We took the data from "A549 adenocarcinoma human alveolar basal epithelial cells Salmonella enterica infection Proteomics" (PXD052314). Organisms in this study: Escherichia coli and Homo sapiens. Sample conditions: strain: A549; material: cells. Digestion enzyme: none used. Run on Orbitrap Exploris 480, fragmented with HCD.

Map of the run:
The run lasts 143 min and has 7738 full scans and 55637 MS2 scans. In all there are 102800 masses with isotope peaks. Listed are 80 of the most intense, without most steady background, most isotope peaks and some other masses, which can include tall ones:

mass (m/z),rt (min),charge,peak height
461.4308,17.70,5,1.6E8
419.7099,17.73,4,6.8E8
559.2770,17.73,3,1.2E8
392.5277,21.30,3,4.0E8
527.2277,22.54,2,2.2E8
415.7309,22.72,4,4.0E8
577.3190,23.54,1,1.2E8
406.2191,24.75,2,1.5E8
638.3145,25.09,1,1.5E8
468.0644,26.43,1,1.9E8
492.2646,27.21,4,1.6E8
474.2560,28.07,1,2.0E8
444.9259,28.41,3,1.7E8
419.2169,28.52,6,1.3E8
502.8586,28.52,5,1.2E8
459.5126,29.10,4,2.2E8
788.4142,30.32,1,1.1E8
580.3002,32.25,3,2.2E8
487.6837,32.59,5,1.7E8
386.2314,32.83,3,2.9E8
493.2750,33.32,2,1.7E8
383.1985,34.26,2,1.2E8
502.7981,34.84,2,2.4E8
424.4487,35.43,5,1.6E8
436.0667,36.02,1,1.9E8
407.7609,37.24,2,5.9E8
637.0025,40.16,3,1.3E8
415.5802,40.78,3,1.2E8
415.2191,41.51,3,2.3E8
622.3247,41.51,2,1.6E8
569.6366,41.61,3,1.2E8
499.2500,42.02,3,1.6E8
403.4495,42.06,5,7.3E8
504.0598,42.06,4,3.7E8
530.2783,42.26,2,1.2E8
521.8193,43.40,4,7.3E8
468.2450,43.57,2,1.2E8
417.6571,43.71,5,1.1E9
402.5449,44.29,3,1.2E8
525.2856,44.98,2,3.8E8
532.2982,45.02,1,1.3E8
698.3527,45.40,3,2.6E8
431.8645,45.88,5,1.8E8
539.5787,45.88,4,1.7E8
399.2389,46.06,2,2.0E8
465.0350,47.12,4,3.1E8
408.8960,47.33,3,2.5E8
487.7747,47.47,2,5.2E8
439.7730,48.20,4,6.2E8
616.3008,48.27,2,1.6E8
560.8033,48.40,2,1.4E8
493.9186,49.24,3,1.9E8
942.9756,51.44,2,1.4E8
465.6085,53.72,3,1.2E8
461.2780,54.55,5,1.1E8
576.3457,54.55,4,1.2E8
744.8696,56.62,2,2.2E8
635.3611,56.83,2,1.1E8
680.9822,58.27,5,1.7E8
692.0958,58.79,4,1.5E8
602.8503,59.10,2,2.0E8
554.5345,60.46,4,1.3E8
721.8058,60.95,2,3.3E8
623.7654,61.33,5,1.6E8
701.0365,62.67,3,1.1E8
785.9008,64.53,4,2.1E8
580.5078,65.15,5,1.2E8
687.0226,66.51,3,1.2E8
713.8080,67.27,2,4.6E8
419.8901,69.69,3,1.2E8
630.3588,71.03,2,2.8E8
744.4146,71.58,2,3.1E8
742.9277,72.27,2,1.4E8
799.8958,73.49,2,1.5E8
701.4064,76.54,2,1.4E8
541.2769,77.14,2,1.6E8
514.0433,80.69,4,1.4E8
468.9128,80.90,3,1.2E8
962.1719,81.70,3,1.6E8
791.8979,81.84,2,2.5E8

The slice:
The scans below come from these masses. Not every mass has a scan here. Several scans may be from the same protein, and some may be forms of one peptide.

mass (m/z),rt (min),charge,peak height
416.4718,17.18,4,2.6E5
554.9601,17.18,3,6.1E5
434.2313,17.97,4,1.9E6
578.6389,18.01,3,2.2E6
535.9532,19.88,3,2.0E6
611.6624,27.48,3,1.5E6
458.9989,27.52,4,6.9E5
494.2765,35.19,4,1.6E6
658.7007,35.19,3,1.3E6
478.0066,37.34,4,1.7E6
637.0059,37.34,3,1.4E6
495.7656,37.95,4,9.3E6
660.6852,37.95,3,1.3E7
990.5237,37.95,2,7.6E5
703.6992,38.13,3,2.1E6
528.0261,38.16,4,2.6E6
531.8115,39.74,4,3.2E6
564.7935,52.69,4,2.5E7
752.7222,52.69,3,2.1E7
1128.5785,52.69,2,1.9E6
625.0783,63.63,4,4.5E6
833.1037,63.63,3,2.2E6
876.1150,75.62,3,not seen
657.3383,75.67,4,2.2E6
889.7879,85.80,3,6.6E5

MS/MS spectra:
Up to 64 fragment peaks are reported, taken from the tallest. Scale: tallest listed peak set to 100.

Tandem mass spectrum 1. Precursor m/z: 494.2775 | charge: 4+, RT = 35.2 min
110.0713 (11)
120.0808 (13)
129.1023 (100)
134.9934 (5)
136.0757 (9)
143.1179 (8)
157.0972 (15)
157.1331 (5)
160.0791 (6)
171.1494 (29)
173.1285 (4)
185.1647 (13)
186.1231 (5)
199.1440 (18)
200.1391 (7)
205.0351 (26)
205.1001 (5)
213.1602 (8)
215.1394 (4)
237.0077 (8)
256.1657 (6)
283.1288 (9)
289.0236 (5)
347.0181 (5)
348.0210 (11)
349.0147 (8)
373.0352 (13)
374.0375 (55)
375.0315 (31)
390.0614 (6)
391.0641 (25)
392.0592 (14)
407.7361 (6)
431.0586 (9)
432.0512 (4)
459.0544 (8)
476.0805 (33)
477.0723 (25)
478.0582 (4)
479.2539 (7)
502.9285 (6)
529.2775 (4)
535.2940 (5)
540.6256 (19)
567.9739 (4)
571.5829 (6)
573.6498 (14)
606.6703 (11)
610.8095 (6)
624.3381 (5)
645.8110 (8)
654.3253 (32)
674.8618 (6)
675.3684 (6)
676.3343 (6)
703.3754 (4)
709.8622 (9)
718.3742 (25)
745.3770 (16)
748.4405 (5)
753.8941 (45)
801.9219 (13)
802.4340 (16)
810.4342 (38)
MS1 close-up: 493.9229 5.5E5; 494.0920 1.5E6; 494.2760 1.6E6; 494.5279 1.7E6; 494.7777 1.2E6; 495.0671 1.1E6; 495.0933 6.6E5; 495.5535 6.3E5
Marked peaks: 407.7361 y(6)++ | 529.2775 y(8)++ | 610.8095 y(9)++ | 654.3253 y(10)++ | 718.3742 y(11)++ | 479.2539 y(11)+++ | 753.8941 y(12)++ | 502.9285 y(12)+++ | 810.4342 y(13)++ | 540.6256 y(13)+++ | 573.6498 y(14)+++ | 606.6703 y(15)+++ | 157.0972 b(2) | 256.1657 b(3) | 645.8110 y(10)-NH3++ | 709.8622 y(11)-NH3++ | 745.3770 y(12)-NH3++ | 801.9219 y(13)-NH3++ | 129.1023 a(2) | 171.1494 internal VV-CO | 185.1647 internal VL-CO | 199.1440 internal VV | 200.1391 internal AK | 213.1602 internal VL | 136.0757 imm(Y)
Interpretation: GVVVLAKSYNEQRIRQN
ID confidence: 99%
Next best: none
Source protein: Aldo-keto reductase family 1 member C1 (AKR1C1, Q04828) (or a close relative)

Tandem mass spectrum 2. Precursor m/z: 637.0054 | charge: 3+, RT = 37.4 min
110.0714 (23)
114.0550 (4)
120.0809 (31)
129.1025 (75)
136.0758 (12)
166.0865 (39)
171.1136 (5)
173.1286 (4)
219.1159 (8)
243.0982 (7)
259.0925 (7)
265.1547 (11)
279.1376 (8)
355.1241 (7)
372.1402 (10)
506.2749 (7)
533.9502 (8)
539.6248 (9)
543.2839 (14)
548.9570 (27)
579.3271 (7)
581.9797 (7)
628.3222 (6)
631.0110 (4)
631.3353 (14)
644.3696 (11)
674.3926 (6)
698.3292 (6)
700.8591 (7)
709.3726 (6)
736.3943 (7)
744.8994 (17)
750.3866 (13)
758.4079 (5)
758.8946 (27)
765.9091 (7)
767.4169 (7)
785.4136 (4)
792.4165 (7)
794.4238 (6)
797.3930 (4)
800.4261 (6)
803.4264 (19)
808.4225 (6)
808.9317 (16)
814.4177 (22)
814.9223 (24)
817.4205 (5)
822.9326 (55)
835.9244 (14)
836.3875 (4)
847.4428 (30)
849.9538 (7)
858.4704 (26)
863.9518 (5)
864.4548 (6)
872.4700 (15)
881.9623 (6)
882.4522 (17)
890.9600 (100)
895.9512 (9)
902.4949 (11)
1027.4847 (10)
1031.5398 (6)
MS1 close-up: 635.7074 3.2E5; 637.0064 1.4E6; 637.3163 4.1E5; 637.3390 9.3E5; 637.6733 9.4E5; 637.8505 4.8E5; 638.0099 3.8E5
Marked peaks: 166.0865 y(1) | 265.1547 y(2) | 644.3696 y(10)++ | 765.9091 y(12)++ | 847.4428 y(13)++ | 890.9600 y(14)++ | 709.3726 b(11)++ | 822.9326 b(13)++ | 872.4700 b(14)++ | 881.9623 y(14)-H2O++ | 882.4522 y(14)-NH3++ | 700.8591 b(11)-NH3++ | 750.3866 b(12)-NH3++ | 814.4177 b(13)-NH3++ | 863.9518 b(14)-NH3++ | 631.3353 parent-NH3+++ | 120.0809 imm(F) | 136.0758 imm(Y) | 814.9223 b(13)-NH3++ isotope | 864.4548 b(14)-NH3++ isotope
Interpretation: KSYNEQRIRQNVQVF
ID confidence: 99%
Next best: none
Source protein: Aldo-keto reductase family 1 member C1 (AKR1C1, Q04828) (or a close relative)

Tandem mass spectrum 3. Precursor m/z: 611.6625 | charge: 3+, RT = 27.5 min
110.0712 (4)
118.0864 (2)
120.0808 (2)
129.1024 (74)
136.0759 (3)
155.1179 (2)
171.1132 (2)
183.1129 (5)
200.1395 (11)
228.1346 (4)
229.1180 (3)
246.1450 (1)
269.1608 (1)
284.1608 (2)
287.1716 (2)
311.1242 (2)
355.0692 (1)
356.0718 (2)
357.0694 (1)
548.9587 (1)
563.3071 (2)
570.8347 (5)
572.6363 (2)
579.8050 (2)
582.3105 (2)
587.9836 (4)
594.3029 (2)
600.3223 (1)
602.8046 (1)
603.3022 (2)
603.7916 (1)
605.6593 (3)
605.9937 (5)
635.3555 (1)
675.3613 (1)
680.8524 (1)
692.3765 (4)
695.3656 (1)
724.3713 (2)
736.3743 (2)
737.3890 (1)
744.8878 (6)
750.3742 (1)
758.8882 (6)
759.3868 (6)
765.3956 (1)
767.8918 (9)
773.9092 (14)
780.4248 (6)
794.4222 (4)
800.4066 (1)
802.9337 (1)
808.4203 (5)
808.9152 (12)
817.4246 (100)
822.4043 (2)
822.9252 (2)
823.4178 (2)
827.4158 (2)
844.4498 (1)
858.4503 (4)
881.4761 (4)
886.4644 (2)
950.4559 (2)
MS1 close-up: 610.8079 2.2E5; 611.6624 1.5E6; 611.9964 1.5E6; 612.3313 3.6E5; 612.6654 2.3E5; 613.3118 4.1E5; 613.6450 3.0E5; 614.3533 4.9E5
Marked peaks: 118.0864 y(1) | 246.1450 y(2) | 570.8347 y(9)++ | 635.3555 y(10)++ | 692.3765 y(11)++ | 773.9092 y(12)++ | 817.4246 y(13)++ | 881.4761 y(14)++ | 587.9836 y(14)+++ | 200.1395 b(2) | 287.1716 b(3) | 744.8878 b(12)++ | 794.4222 b(13)++ | 858.4503 b(14)++ | 228.1346 y(2)-H2O | 229.1180 y(2)-NH3 | 765.3956 y(12)-NH3++ | 808.4203 y(13)-H2O++ | 808.9152 y(13)-NH3++ | 183.1129 b(2)-NH3 | 269.1608 b(3)-H2O | 736.3743 b(12)-NH3++ | 605.6593 parent-H2O+++ | 605.9937 parent-NH3+++ | 136.0759 imm(Y)
Interpretation: AKSYNEQRIRQNVQV
ID confidence: 99%
Next best: none
Source protein: Aldo-keto reductase family 1 member C1 (AKR1C1, Q04828) (or a close relative)

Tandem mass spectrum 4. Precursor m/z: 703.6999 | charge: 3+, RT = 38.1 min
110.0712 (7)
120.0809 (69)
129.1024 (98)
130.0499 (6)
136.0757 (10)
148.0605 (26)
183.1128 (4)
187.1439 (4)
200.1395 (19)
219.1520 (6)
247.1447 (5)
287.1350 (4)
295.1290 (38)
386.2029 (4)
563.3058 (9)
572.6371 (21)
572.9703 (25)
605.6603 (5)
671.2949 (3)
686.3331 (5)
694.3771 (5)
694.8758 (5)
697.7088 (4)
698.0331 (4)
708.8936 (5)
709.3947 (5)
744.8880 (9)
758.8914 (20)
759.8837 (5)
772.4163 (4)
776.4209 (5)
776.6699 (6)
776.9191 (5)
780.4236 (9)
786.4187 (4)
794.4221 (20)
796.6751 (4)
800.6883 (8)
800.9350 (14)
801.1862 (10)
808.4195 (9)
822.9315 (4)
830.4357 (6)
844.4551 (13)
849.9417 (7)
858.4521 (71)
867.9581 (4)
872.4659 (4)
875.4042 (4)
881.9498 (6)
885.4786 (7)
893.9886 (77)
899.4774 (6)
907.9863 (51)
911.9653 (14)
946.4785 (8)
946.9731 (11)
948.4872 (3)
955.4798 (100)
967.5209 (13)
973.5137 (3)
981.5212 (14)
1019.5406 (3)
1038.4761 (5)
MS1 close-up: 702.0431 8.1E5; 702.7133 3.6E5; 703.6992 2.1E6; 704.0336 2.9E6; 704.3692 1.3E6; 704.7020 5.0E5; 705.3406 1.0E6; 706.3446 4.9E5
Compared with scan 3, this peptide measures about 276.11 Da heavier. The peaks in common include scan 3's b(2), b(12)++, b(13)++ and b(14)++. Moved by the same mass, divided by the ion's charge: that scan's y(9)++ to 708.8936 (y(11)++ here), y(11)++ to 830.4357 (y(13)++ here), y(12)++ to 911.9653 (y(14)++ here), y(13)++ to 955.4798 (y(15)++ here).
Marked peaks: 148.0605 y(1) | 295.1290 y(2) | 708.8936 y(11)++ | 830.4357 y(13)++ | 911.9653 y(14)++ | 955.4798 y(15)++ | 200.1395 b(2) | 744.8880 b(12)++ | 794.4221 b(13)++ | 858.4521 b(14)++ | 907.9863 b(15)++ | 981.5212 b(16)++ | 130.0499 y(1)-H2O | 946.4785 y(15)-H2O++ | 946.9731 y(15)-NH3++ | 183.1128 b(2)-NH3 | 849.9417 b(14)-NH3++ | 899.4774 b(15)-NH3++ | 247.1447 internal VF | 120.0809 imm(F) | 136.0757 imm(Y) | 709.3947 y(11)++ isotope
Interpretation: AKSYNEQRIRQNVQVFE
ID confidence: 99%
Next best: none
Source protein: Aldo-keto reductase family 1 member C1 (AKR1C1, Q04828) (or a close relative)

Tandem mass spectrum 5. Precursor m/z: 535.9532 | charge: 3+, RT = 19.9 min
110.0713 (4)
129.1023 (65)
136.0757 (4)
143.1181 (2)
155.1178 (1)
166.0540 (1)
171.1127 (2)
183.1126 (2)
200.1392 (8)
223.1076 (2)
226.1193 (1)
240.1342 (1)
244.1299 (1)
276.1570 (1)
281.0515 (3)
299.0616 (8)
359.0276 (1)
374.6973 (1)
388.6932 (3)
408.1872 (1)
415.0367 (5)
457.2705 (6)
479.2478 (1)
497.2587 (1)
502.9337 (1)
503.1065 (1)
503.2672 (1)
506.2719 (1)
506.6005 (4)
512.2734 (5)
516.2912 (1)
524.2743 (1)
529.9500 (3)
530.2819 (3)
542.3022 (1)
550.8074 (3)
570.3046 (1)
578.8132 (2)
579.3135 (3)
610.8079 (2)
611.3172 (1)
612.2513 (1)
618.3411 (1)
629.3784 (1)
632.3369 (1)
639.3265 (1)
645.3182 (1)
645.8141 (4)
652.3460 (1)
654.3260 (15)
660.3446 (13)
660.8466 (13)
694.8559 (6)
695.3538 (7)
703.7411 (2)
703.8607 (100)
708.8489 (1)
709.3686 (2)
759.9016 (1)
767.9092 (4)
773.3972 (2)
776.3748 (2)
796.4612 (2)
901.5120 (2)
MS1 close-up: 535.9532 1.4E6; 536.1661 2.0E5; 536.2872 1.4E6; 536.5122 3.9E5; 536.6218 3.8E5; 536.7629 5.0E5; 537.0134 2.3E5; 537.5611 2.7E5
Compared with scan 3, this peptide measures about 227.13 Da lighter. Shared peaks include scan 3's b(2). Moved by the same mass, divided by the ion's charge: scan 3's y(9)++ to 457.2705 (y(7)++ here), y(11)++ to 578.8132 (y(9)++ here), y(12)++ to 660.3446 (y(10)++ here), y(13)++ to 703.8607 (y(11)++ here), y(14)++ to 767.9092 (y(12)++ here).
Marked peaks: 516.2912 y(4) | 629.3784 y(5) | 457.2705 y(7)++ | 578.8132 y(9)++ | 660.3446 y(10)++ | 703.8607 y(11)++ | 767.9092 y(12)++ | 512.2734 y(12)+++ | 200.1392 b(2) | 570.3046 y(9)-NH3++ | 694.8559 y(11)-H2O++ | 695.3538 y(11)-NH3++ | 183.1126 b(2)-NH3 | 529.9500 parent-H2O+++ | 530.2819 parent-NH3+++ | 136.0757 imm(Y) | 579.3135 y(9)++ isotope | 660.8466 y(10)++ isotope
Interpretation: AKSYNEQRIRQNV
ID confidence: 99%
Next best: none
Source protein: Aldo-keto reductase family 1 member C1 (AKR1C1, Q04828) (or a close relative)

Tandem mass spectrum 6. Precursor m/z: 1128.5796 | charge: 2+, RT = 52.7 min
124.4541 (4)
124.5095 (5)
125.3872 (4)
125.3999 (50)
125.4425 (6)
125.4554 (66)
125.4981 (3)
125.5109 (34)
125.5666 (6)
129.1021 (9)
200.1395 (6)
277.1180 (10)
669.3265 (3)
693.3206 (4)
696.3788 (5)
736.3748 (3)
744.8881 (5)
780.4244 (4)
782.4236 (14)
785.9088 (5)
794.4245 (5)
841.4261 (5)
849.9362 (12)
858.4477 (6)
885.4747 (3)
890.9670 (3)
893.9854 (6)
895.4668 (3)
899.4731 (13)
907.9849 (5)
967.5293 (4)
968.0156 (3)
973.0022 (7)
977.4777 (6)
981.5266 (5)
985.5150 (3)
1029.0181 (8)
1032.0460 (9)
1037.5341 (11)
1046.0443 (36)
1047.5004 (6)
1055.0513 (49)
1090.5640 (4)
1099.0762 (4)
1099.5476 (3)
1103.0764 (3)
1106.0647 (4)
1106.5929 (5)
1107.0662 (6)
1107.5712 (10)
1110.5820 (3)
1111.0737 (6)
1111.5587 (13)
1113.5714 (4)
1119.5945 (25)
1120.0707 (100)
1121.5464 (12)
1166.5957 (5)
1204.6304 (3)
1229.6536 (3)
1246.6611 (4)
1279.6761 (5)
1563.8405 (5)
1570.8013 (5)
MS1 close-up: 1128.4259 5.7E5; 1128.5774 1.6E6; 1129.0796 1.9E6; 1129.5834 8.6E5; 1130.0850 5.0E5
Relative to scan 4, this peptide measures about 147.07 Da heavier. Recurring here: that scan's b(2), b(12)++, b(13)++, b(14)++, b(15)++ and b(16)++. Shifted by that mass, divided by the ion's charge: that scan's y(11)++ to 782.4236 (y(12)++ here), y(14)++ to 985.5150 (y(15)++ here), y(15)++ to 1029.0181 (y(16)++ here).
Marked peaks: 669.3265 y(5) | 1166.5957 y(9) | 1279.6761 y(10) | 1563.8405 y(12) | 782.4236 y(12)++ | 985.5150 y(15)++ | 1029.0181 y(16)++ | 200.1395 b(2) | 693.3206 b(6) | 977.4777 b(8) | 1090.5640 b(9) | 1246.6611 b(10) | 744.8881 b(12)++ | 794.4245 b(13)++ | 858.4477 b(14)++ | 907.9849 b(15)++ | 981.5266 b(16)++ | 1046.0443 b(17)++ | 277.1180 y(2)-H2O | 895.4668 y(14)-NH3++ | 1229.6536 b(10)-NH3 | 736.3748 b(12)-NH3++ | 1570.8013 b(13)-NH3 | 785.9088 b(13)-NH3++ | 849.9362 b(14)-NH3++ | 899.4731 b(15)-NH3++ | 973.0022 b(16)-NH3++ | 1037.5341 b(17)-NH3++ | 1119.5945 parent-H2O++ | 1120.0707 parent-NH3++
Interpretation: AKSYNEQRIRQNVQVFEF
ID confidence: 99%
Next best: none
Source protein: Aldo-keto reductase family 1 member C1 (AKR1C1, Q04828) (or a close relative)

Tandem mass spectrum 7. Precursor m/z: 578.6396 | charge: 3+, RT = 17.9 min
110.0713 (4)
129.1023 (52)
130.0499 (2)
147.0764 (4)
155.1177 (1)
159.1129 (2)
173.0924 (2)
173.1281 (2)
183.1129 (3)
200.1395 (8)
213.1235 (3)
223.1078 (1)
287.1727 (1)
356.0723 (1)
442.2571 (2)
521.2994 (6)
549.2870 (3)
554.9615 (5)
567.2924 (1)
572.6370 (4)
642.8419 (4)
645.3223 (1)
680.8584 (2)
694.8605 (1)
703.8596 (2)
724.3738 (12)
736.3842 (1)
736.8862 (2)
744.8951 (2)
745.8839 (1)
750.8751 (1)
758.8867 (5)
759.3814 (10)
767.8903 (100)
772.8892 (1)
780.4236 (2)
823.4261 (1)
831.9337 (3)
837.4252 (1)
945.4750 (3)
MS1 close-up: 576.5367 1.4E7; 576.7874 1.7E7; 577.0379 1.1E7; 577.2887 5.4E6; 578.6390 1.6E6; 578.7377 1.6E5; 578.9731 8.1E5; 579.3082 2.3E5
Compared with scan 3, this peptide measures about 99.07 Da lighter. Recurring here: that scan's b(2) and b(3). Shifted by that mass, divided by the ion's charge: that scan's y(2) to 147.0764 (y(1) here), y(9)++ to 521.2994 (y(8)++ here), y(11)++ to 642.8419 (y(10)++ here), y(12)++ to 724.3738 (y(11)++ here), y(13)++ to 767.8903 (y(12)++ here).
Marked peaks: 147.0764 y(1) | 521.2994 y(8)++ | 642.8419 y(10)++ | 724.3738 y(11)++ | 767.8903 y(12)++ | 831.9337 y(13)++ | 554.9615 y(13)+++ | 200.1395 b(2) | 287.1727 b(3) | 130.0499 y(1)-NH3 | 758.8867 y(12)-H2O++ | 759.3814 y(12)-NH3++ | 823.4261 y(13)-NH3++ | 183.1129 b(2)-NH3 | 572.6370 parent-H2O+++
Interpretation: AKSYNEQRIRQNVQ
ID confidence: 99%
Next best: none
Source protein: Aldo-keto reductase family 1 member C1 (AKR1C1, Q04828) (or a close relative)

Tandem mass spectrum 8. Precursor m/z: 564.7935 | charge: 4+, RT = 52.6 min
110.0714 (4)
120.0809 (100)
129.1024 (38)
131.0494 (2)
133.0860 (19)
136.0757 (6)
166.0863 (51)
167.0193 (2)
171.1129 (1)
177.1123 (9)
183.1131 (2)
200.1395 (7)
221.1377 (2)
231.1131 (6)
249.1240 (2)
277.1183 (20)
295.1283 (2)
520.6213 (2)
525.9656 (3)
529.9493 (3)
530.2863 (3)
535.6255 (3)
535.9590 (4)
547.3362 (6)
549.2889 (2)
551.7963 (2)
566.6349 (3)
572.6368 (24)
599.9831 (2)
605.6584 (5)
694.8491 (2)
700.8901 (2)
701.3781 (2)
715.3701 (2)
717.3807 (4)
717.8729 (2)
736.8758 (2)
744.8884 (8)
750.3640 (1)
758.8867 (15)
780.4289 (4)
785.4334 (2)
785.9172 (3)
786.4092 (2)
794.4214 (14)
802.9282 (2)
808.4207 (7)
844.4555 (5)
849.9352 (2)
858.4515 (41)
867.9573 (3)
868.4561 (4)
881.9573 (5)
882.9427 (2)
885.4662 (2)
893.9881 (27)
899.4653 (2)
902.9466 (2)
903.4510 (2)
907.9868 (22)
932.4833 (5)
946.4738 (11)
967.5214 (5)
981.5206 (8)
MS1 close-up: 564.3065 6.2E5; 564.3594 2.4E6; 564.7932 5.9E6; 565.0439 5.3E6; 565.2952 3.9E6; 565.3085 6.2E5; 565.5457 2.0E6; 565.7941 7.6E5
Same neutral mass as scan 6, at another charge and at about the same time. The peaks in common include scan 6's b(2), b(12)++, b(13)++, b(14)++, b(15)++ and b(16)++.
Marked peaks: 166.0863 y(1) | 295.1283 y(2) | 200.1395 b(2) | 744.8884 b(12)++ | 794.4214 b(13)++ | 529.9493 b(13)+++ | 858.4515 b(14)++ | 572.6368 b(14)+++ | 907.9868 b(15)++ | 605.6584 b(15)+++ | 981.5206 b(16)++ | 277.1183 y(2)-H2O | 183.1131 b(2)-NH3 | 849.9352 b(14)-NH3++ | 899.4653 b(15)-NH3++ | 120.0809 imm(F) | 136.0757 imm(Y) | 530.2863 b(13)+++ isotope
Interpretation: AKSYNEQRIRQNVQVFEF
ID confidence: 90%
Next best: none
Source protein: Aldo-keto reductase family 1 member C1 (AKR1C1, Q04828) (or a close relative)

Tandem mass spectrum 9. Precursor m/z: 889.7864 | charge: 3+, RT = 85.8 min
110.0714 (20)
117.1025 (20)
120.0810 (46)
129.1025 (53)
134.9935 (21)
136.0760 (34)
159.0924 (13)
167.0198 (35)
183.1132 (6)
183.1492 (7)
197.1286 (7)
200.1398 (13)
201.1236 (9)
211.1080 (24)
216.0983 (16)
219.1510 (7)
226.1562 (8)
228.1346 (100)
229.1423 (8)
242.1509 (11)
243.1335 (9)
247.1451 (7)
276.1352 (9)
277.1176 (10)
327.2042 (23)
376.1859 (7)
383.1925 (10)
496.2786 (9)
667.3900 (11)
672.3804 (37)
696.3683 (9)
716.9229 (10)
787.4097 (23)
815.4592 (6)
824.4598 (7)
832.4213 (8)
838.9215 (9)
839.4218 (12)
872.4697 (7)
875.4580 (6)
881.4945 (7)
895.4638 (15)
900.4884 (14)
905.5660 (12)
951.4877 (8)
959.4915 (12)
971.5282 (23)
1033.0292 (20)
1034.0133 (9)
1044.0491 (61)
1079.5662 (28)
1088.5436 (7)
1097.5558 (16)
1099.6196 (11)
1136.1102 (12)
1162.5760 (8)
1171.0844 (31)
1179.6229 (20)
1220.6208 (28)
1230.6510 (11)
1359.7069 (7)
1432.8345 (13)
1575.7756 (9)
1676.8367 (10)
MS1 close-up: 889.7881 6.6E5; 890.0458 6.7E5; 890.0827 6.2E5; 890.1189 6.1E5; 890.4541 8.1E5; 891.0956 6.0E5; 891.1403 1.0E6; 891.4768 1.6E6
Marked peaks: 672.3804 y(6) | 787.4097 y(7) | 900.4884 y(8) | 971.5282 y(9) | 1099.6196 y(10) | 1230.6510 y(11) | 1359.7069 y(12) | 1575.7756 y(14) | 1676.8367 y(15) | 838.9215 y(15)++ | 895.4638 y(16)++ | 959.4915 y(17)++ | 1033.0292 y(18)++ | 1097.5558 y(19)++ | 1171.0844 y(20)++ | 1220.6208 y(21)++ | 228.1346 b(2) | 327.2042 b(3) | 1179.6229 b(10) | 1088.5436 y(19)-H2O++ | 211.1080 b(2)-NH3 | 1162.5760 b(10)-NH3 | 200.1398 a(2) | 219.1510 internal VF-CO | 242.1509 internal QL | 247.1451 internal VF | 276.1352 internal FQ | 277.1176 internal FE | 376.1859 internal VFE | 120.0810 imm(F) | 839.4218 y(15)++ isotope
Interpretation: VQVFEFQLTSEEMKAIDGLNRNV
ID confidence: 99%
Next best: none
Source protein: Aldo-keto reductase family 1 member C1 (AKR1C1, Q04828) (or a close relative)

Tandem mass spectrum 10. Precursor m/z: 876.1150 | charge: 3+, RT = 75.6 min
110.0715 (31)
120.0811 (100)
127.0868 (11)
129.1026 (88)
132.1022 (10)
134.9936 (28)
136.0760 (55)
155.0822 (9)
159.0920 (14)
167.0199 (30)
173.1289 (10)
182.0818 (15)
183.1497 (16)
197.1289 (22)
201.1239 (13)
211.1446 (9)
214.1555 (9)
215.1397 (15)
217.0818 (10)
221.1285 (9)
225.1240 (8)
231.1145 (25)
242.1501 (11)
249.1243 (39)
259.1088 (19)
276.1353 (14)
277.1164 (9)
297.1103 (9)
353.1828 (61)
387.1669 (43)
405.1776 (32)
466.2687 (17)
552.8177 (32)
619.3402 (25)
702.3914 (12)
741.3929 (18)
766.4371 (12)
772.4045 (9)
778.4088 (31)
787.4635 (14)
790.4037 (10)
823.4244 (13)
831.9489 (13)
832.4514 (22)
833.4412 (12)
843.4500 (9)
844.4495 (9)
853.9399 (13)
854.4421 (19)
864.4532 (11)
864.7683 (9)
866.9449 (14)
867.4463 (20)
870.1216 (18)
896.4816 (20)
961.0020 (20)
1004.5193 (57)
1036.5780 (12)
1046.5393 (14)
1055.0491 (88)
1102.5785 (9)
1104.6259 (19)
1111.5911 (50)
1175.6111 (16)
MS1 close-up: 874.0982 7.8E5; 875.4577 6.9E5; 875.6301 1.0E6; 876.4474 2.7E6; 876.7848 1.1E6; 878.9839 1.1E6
Marked peaks: 132.1022 y(1) | 1104.6259 y(9) | 552.8177 y(9)++ | 702.3914 y(12)++ | 766.4371 y(13)++ | 896.4816 y(15)++ | 961.0020 y(16)++ | 1004.5193 y(17)++ | 1055.0491 y(18)++ | 1111.5911 y(19)++ | 741.3929 y(19)+++ | 1175.6111 y(20)++ | 277.1164 b(2) | 405.1776 b(3) | 1046.5393 y(18)-NH3++ | 1102.5785 y(19)-H2O++ | 259.1088 b(2)-H2O | 387.1669 b(3)-H2O | 249.1243 a(2) | 197.1289 internal LT-H2O | 214.1555 internal QL-CO | 215.1397 internal LT | 217.0818 internal SE | 242.1501 internal QL | 276.1353 internal FQ | 120.0811 imm(F) | 136.0760 imm(Y)
Interpretation: EFQLTSEEMKAIDGLNRNVRYL
ID confidence: 99%
Next best: none
Source protein: Aldo-keto reductase family 1 member C1 (AKR1C1, Q04828) (or a close relative)

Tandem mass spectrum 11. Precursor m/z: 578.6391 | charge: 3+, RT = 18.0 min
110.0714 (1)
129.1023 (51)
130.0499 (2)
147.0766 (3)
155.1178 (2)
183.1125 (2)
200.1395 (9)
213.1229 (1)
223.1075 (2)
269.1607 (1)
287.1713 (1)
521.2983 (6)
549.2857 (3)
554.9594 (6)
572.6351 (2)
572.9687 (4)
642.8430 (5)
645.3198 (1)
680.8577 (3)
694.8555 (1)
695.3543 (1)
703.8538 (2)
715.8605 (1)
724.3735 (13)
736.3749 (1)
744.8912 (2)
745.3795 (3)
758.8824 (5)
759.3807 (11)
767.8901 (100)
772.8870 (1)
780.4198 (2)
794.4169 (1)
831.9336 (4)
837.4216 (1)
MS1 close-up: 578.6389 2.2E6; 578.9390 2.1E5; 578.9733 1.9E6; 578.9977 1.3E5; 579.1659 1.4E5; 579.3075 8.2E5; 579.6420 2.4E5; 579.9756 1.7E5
Same precursor as scan 7 and at about the same time. The peaks in common include scan 7's b(3), y(1), y(8)++, y(10)++, y(11)++, y(12)++, y(13)++ and y(13)+++.
Marked peaks: 147.0766 y(1) | 521.2983 y(8)++ | 642.8430 y(10)++ | 724.3735 y(11)++ | 767.8901 y(12)++ | 831.9336 y(13)++ | 554.9594 y(13)+++ | 200.1395 b(2) | 287.1713 b(3) | 744.8912 b(12)++ | 794.4169 b(13)++ | 130.0499 y(1)-NH3 | 715.8605 y(11)-NH3++ | 758.8824 y(12)-H2O++ | 759.3807 y(12)-NH3++ | 183.1125 b(2)-NH3 | 269.1607 b(3)-H2O | 736.3749 b(12)-NH3++ | 572.6351 parent-H2O+++ | 572.9687 parent-NH3+++
Interpretation: AKSYNEQRIRQNVQ
ID confidence: 99%
Next best: none
Source protein: Aldo-keto reductase family 1 member C1 (AKR1C1, Q04828) (or a close relative)

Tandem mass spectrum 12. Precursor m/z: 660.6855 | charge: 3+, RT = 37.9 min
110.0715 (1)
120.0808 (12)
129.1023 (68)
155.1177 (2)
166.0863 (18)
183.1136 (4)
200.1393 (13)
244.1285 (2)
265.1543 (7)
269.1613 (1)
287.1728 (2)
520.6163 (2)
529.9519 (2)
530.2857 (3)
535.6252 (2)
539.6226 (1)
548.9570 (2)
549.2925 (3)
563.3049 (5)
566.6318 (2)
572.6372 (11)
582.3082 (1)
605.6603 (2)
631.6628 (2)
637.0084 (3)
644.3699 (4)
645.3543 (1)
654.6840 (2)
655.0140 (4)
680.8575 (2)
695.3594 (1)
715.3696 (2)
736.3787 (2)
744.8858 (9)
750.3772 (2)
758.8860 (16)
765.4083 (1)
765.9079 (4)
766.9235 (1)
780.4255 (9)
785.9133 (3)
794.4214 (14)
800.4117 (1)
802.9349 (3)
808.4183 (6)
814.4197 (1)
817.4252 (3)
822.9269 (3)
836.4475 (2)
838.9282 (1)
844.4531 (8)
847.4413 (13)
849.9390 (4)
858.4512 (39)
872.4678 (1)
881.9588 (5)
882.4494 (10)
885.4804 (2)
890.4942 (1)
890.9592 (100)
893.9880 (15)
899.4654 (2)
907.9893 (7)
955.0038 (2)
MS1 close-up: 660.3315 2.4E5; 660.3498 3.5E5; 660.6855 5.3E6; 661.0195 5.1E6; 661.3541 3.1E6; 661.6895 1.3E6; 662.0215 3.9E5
Compared with scan 2, the neutral mass is about 71.04 Da heavier. Recurring here: that scan's y(1), y(2), y(10)++, y(12)++, y(13)++ and y(14)++. Shifted by that mass, divided by the ion's charge: that scan's b(11)++ to 744.8858 (b(12)++ here), b(13)++ to 858.4512 (b(14)++ here), b(14)++ to 907.9893 (b(15)++ here).
Marked peaks: 166.0863 y(1) | 265.1543 y(2) | 890.4942 y(7) | 644.3699 y(10)++ | 765.9079 y(12)++ | 847.4413 y(13)++ | 890.9592 y(14)++ | 955.0038 y(15)++ | 637.0084 y(15)+++ | 200.1393 b(2) | 287.1728 b(3) | 744.8858 b(12)++ | 794.4214 b(13)++ | 858.4512 b(14)++ | 907.9893 b(15)++ | 838.9282 y(13)-NH3++ | 881.9588 y(14)-H2O++ | 882.4494 y(14)-NH3++ | 183.1136 b(2)-NH3 | 269.1613 b(3)-H2O | 736.3787 b(12)-NH3++ | 785.9133 b(13)-NH3++ | 849.9390 b(14)-NH3++ | 899.4654 b(15)-NH3++ | 654.6840 parent-H2O+++ | 655.0140 parent-NH3+++ | 120.0808 imm(F)
Interpretation: AKSYNEQRIRQNVQVF
ID confidence: 99%
Next best: none
Source protein: Aldo-keto reductase family 1 member C1 (AKR1C1, Q04828) (or a close relative)

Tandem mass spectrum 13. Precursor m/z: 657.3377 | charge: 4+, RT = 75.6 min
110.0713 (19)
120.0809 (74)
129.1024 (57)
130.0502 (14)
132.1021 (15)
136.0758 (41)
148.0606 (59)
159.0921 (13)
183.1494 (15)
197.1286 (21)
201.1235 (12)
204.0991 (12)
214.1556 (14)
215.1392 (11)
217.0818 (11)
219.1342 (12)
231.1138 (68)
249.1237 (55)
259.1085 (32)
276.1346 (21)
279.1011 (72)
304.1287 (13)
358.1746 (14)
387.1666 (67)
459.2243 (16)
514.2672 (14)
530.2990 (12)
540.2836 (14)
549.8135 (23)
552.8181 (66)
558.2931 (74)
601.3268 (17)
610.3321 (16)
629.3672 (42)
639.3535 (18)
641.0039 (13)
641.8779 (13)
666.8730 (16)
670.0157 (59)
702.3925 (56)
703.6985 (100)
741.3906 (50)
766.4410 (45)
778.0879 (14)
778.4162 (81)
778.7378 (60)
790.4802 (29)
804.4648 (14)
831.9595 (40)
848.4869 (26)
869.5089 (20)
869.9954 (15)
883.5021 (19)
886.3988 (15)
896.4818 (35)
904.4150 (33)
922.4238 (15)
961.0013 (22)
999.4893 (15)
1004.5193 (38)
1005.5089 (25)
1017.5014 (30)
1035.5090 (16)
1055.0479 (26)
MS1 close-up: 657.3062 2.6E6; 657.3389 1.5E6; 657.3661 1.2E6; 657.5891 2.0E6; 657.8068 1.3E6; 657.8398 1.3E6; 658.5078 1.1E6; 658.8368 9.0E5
Same neutral mass as scan 10, in a different charge state and at about the same time. The peaks in common include scan 10's y(9)++, y(12)++, y(13)++, y(15)++, y(16)++, y(17)++, y(18)++ and y(19)+++.
Marked peaks: 132.1021 y(1) | 552.8181 y(9)++ | 610.3321 y(10)++ | 666.8730 y(11)++ | 702.3925 y(12)++ | 766.4410 y(13)++ | 831.9595 y(14)++ | 896.4818 y(15)++ | 961.0013 y(16)++ | 641.0039 y(16)+++ | 1004.5193 y(17)++ | 670.0157 y(17)+++ | 1055.0479 y(18)++ | 703.6985 y(18)+++ | 741.3906 y(19)+++ | 601.3268 y(10)-H2O++ | 259.1085 b(2)-H2O | 387.1666 b(3)-H2O | 249.1237 a(2) | 197.1286 internal LT-H2O | 215.1392 internal LT | 217.0818 internal SE | 276.1346 internal FQ | 120.0809 imm(F) | 136.0758 imm(Y)
Interpretation: EFQLTSEEMKAIDGLNRNVRYL
ID confidence: 99%
Next best: none
Source protein: Aldo-keto reductase family 1 member C1 (AKR1C1, Q04828) (or a close relative)

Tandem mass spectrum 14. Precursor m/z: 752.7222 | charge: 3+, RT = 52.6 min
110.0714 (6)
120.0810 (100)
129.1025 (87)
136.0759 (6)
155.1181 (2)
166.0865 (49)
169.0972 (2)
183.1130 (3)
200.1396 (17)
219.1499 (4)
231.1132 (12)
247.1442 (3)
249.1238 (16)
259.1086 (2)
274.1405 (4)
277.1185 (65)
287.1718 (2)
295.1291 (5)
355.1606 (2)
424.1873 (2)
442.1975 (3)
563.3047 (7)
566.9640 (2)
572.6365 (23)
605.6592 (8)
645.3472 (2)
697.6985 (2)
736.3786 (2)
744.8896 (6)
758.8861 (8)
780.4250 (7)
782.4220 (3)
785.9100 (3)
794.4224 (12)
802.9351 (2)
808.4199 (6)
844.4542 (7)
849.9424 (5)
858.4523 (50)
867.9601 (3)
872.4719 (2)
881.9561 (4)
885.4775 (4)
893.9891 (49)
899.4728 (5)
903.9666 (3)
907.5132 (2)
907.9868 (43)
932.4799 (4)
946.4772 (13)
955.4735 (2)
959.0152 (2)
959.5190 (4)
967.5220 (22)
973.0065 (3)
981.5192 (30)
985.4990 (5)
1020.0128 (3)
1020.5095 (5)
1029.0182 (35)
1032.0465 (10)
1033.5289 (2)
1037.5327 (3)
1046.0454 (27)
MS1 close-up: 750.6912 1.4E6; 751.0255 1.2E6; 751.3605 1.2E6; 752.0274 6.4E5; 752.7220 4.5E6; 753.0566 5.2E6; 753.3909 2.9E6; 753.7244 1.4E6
Same neutral mass as scan 8, in a different charge state and at about the same time. Recurring here: that scan's b(2), b(12)++, b(13)++, b(14)++, b(15)++, b(16)++, y(1) and y(2).
Marked peaks: 166.0865 y(1) | 295.1291 y(2) | 442.1975 y(3) | 782.4220 y(12)++ | 903.9666 y(14)++ | 985.4990 y(15)++ | 1029.0182 y(16)++ | 200.1396 b(2) | 287.1718 b(3) | 744.8896 b(12)++ | 794.4224 b(13)++ | 858.4523 b(14)++ | 907.9868 b(15)++ | 981.5192 b(16)++ | 1046.0454 b(17)++ | 277.1185 y(2)-H2O | 424.1873 y(3)-H2O | 1020.0128 y(16)-H2O++ | 1020.5095 y(16)-NH3++ | 183.1130 b(2)-NH3 | 736.3786 b(12)-NH3++ | 785.9100 b(13)-NH3++ | 849.9424 b(14)-NH3++ | 899.4728 b(15)-NH3++ | 973.0065 b(16)-NH3++ | 1037.5327 b(17)-NH3++ | 219.1499 internal VF-CO | 247.1442 internal VF | 120.0810 imm(F) | 136.0759 imm(Y)
Interpretation: AKSYNEQRIRQNVQVFEF
ID confidence: 99%
Next best: none
Source protein: Aldo-keto reductase family 1 member C1 (AKR1C1, Q04828) (or a close relative)

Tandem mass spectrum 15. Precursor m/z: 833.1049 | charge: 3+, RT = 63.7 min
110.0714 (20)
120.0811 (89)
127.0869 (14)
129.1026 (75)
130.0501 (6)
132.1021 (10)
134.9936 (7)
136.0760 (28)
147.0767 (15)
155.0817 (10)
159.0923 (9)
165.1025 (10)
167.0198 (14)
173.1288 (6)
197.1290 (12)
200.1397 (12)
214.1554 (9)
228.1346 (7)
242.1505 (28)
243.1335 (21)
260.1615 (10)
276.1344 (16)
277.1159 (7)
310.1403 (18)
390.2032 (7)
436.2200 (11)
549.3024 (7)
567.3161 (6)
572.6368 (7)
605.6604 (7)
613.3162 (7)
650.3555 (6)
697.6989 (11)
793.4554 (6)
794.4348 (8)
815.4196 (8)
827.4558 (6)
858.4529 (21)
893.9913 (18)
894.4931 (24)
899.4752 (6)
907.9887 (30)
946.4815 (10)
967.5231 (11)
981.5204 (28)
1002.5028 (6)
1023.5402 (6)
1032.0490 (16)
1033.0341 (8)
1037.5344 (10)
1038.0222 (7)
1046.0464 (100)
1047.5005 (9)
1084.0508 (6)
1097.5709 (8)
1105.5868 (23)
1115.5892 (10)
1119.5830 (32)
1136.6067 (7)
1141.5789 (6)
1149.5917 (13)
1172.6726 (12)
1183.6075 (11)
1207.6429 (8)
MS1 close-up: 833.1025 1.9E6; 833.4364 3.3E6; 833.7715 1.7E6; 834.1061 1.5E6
Relative to scan 8, this peptide measures about 241.15 Da heavier. The peaks in common include scan 8's b(2), b(13)++, b(14)++, b(15)++ and b(16)++.
Marked peaks: 132.1021 y(1) | 260.1615 y(2) | 967.5231 y(15)++ | 1149.5917 y(18)++ | 200.1397 b(2) | 794.4348 b(13)++ | 858.4529 b(14)++ | 907.9887 b(15)++ | 981.5204 b(16)++ | 1046.0464 b(17)++ | 1119.5830 b(18)++ | 1183.6075 b(19)++ | 242.1505 y(2)-H2O | 243.1335 y(2)-NH3 | 390.2032 y(3)-NH3 | 1105.5868 y(9)-H2O | 893.9913 y(14)-H2O++ | 894.4931 y(14)-NH3++ | 1097.5709 y(17)-NH3++ | 899.4752 b(15)-NH3++ | 1037.5344 b(17)-NH3++ | 228.1346 internal VQ | 276.1344 internal FQ | 120.0811 imm(F) | 136.0760 imm(Y)
Interpretation: AKSYNEQRIRQNVQVFEFQL
ID confidence: 90%
Next best: none
Source protein: Aldo-keto reductase family 1 member C1 (AKR1C1, Q04828) (or a close relative)

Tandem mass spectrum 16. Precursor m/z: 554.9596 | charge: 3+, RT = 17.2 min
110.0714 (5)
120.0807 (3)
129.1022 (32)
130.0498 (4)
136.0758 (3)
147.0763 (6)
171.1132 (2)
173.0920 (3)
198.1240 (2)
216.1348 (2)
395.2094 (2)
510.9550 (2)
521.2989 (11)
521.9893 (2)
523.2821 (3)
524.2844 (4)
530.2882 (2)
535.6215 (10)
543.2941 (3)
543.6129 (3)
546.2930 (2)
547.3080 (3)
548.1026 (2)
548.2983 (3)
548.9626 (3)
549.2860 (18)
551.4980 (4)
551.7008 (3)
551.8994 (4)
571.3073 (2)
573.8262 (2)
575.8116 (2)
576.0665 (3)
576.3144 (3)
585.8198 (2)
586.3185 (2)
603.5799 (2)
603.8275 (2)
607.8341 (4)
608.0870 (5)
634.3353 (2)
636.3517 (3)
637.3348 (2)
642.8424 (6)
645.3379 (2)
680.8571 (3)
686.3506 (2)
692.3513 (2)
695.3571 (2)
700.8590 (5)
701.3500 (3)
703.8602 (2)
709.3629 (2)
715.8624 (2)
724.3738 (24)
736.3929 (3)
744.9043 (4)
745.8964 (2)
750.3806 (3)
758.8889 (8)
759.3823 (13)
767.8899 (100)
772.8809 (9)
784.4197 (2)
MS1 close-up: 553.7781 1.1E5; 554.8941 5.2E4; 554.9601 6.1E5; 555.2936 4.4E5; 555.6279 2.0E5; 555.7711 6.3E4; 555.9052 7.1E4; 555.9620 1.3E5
Compared with scan 11, this peptide measures about 71.04 Da lighter. Recurring here: scan 11's y(1), y(8)++, y(10)++, y(11)++ and y(12)++. Moved by the same mass, divided by the ion's charge: scan 11's b(3) to 216.1348 (b(2) here), b(12)++ to 709.3629 (b(11)++ here).
Marked peaks: 147.0763 y(1) | 521.2989 y(8)++ | 585.8198 y(9)++ | 642.8424 y(10)++ | 724.3738 y(11)++ | 767.8899 y(12)++ | 216.1348 b(2) | 709.3629 b(11)++ | 130.0498 y(1)-NH3 | 715.8624 y(11)-NH3++ | 759.3823 y(12)-NH3++ | 198.1240 b(2)-H2O | 700.8590 b(11)-NH3++ | 549.2860 parent-NH3+++ | 136.0758 imm(Y) | 586.3185 y(9)++ isotope
Interpretation: KSYNEQRIRQNVQ
ID confidence: 98%
Next best: none
Source protein: Aldo-keto reductase family 1 member C1 (AKR1C1, Q04828) (or a close relative)

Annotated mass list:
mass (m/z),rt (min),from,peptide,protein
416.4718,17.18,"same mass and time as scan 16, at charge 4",KSYNEQRIRQNVQ,AKR1C1 (or a close relative)
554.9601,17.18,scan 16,KSYNEQRIRQNVQ,AKR1C1 (or a close relative)
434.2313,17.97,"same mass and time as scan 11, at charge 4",AKSYNEQRIRQNVQ,AKR1C1 (or a close relative)
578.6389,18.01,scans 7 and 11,AKSYNEQRIRQNVQ,AKR1C1 (or a close relative)
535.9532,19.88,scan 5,AKSYNEQRIRQNV,AKR1C1 (or a close relative)
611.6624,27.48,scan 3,AKSYNEQRIRQNVQV,AKR1C1 (or a close relative)
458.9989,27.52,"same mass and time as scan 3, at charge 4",AKSYNEQRIRQNVQV,AKR1C1 (or a close relative)
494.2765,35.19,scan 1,GVVVLAKSYNEQRIRQN,AKR1C1 (or a close relative)
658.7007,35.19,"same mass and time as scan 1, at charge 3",GVVVLAKSYNEQRIRQN,AKR1C1 (or a close relative)
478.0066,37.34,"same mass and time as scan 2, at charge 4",KSYNEQRIRQNVQVF,AKR1C1 (or a close relative)
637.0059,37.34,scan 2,KSYNEQRIRQNVQVF,AKR1C1 (or a close relative)
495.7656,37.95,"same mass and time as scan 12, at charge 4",AKSYNEQRIRQNVQVF,AKR1C1 (or a close relative)
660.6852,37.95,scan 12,AKSYNEQRIRQNVQVF,AKR1C1 (or a close relative)
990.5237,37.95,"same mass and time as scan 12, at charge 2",AKSYNEQRIRQNVQVF,AKR1C1 (or a close relative)
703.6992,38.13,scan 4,AKSYNEQRIRQNVQVFE,AKR1C1 (or a close relative)
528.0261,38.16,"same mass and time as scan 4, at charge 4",AKSYNEQRIRQNVQVFE,AKR1C1 (or a close relative)
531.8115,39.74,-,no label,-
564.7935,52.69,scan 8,AKSYNEQRIRQNVQVFEF,AKR1C1 (or a close relative)
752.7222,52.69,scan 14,AKSYNEQRIRQNVQVFEF,AKR1C1 (or a close relative)
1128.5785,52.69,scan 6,AKSYNEQRIRQNVQVFEF,AKR1C1 (or a close relative)
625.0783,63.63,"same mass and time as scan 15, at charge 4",AKSYNEQRIRQNVQVFEFQL,AKR1C1 (or a close relative)
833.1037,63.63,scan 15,AKSYNEQRIRQNVQVFEFQL,AKR1C1 (or a close relative)
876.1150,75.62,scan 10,EFQLTSEEMKAIDGLNRNVRYL,AKR1C1 (or a close relative)
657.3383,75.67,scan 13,EFQLTSEEMKAIDGLNRNVRYL,AKR1C1 (or a close relative)
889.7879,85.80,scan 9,VQVFEFQLTSEEMKAIDGLNRNV,AKR1C1 (or a close relative)

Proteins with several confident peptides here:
- Scans 1, 2, 3, 4, 5, 6, 7, 8, 9, 10, 11, 12, 13, 14, 15 and 16: 12 peptides of Aldo-keto reductase family 1 member C1 (AKR1C1, Q04828). These scans cover residues 264-306 of its 323 residues. Each could also come from a close relative.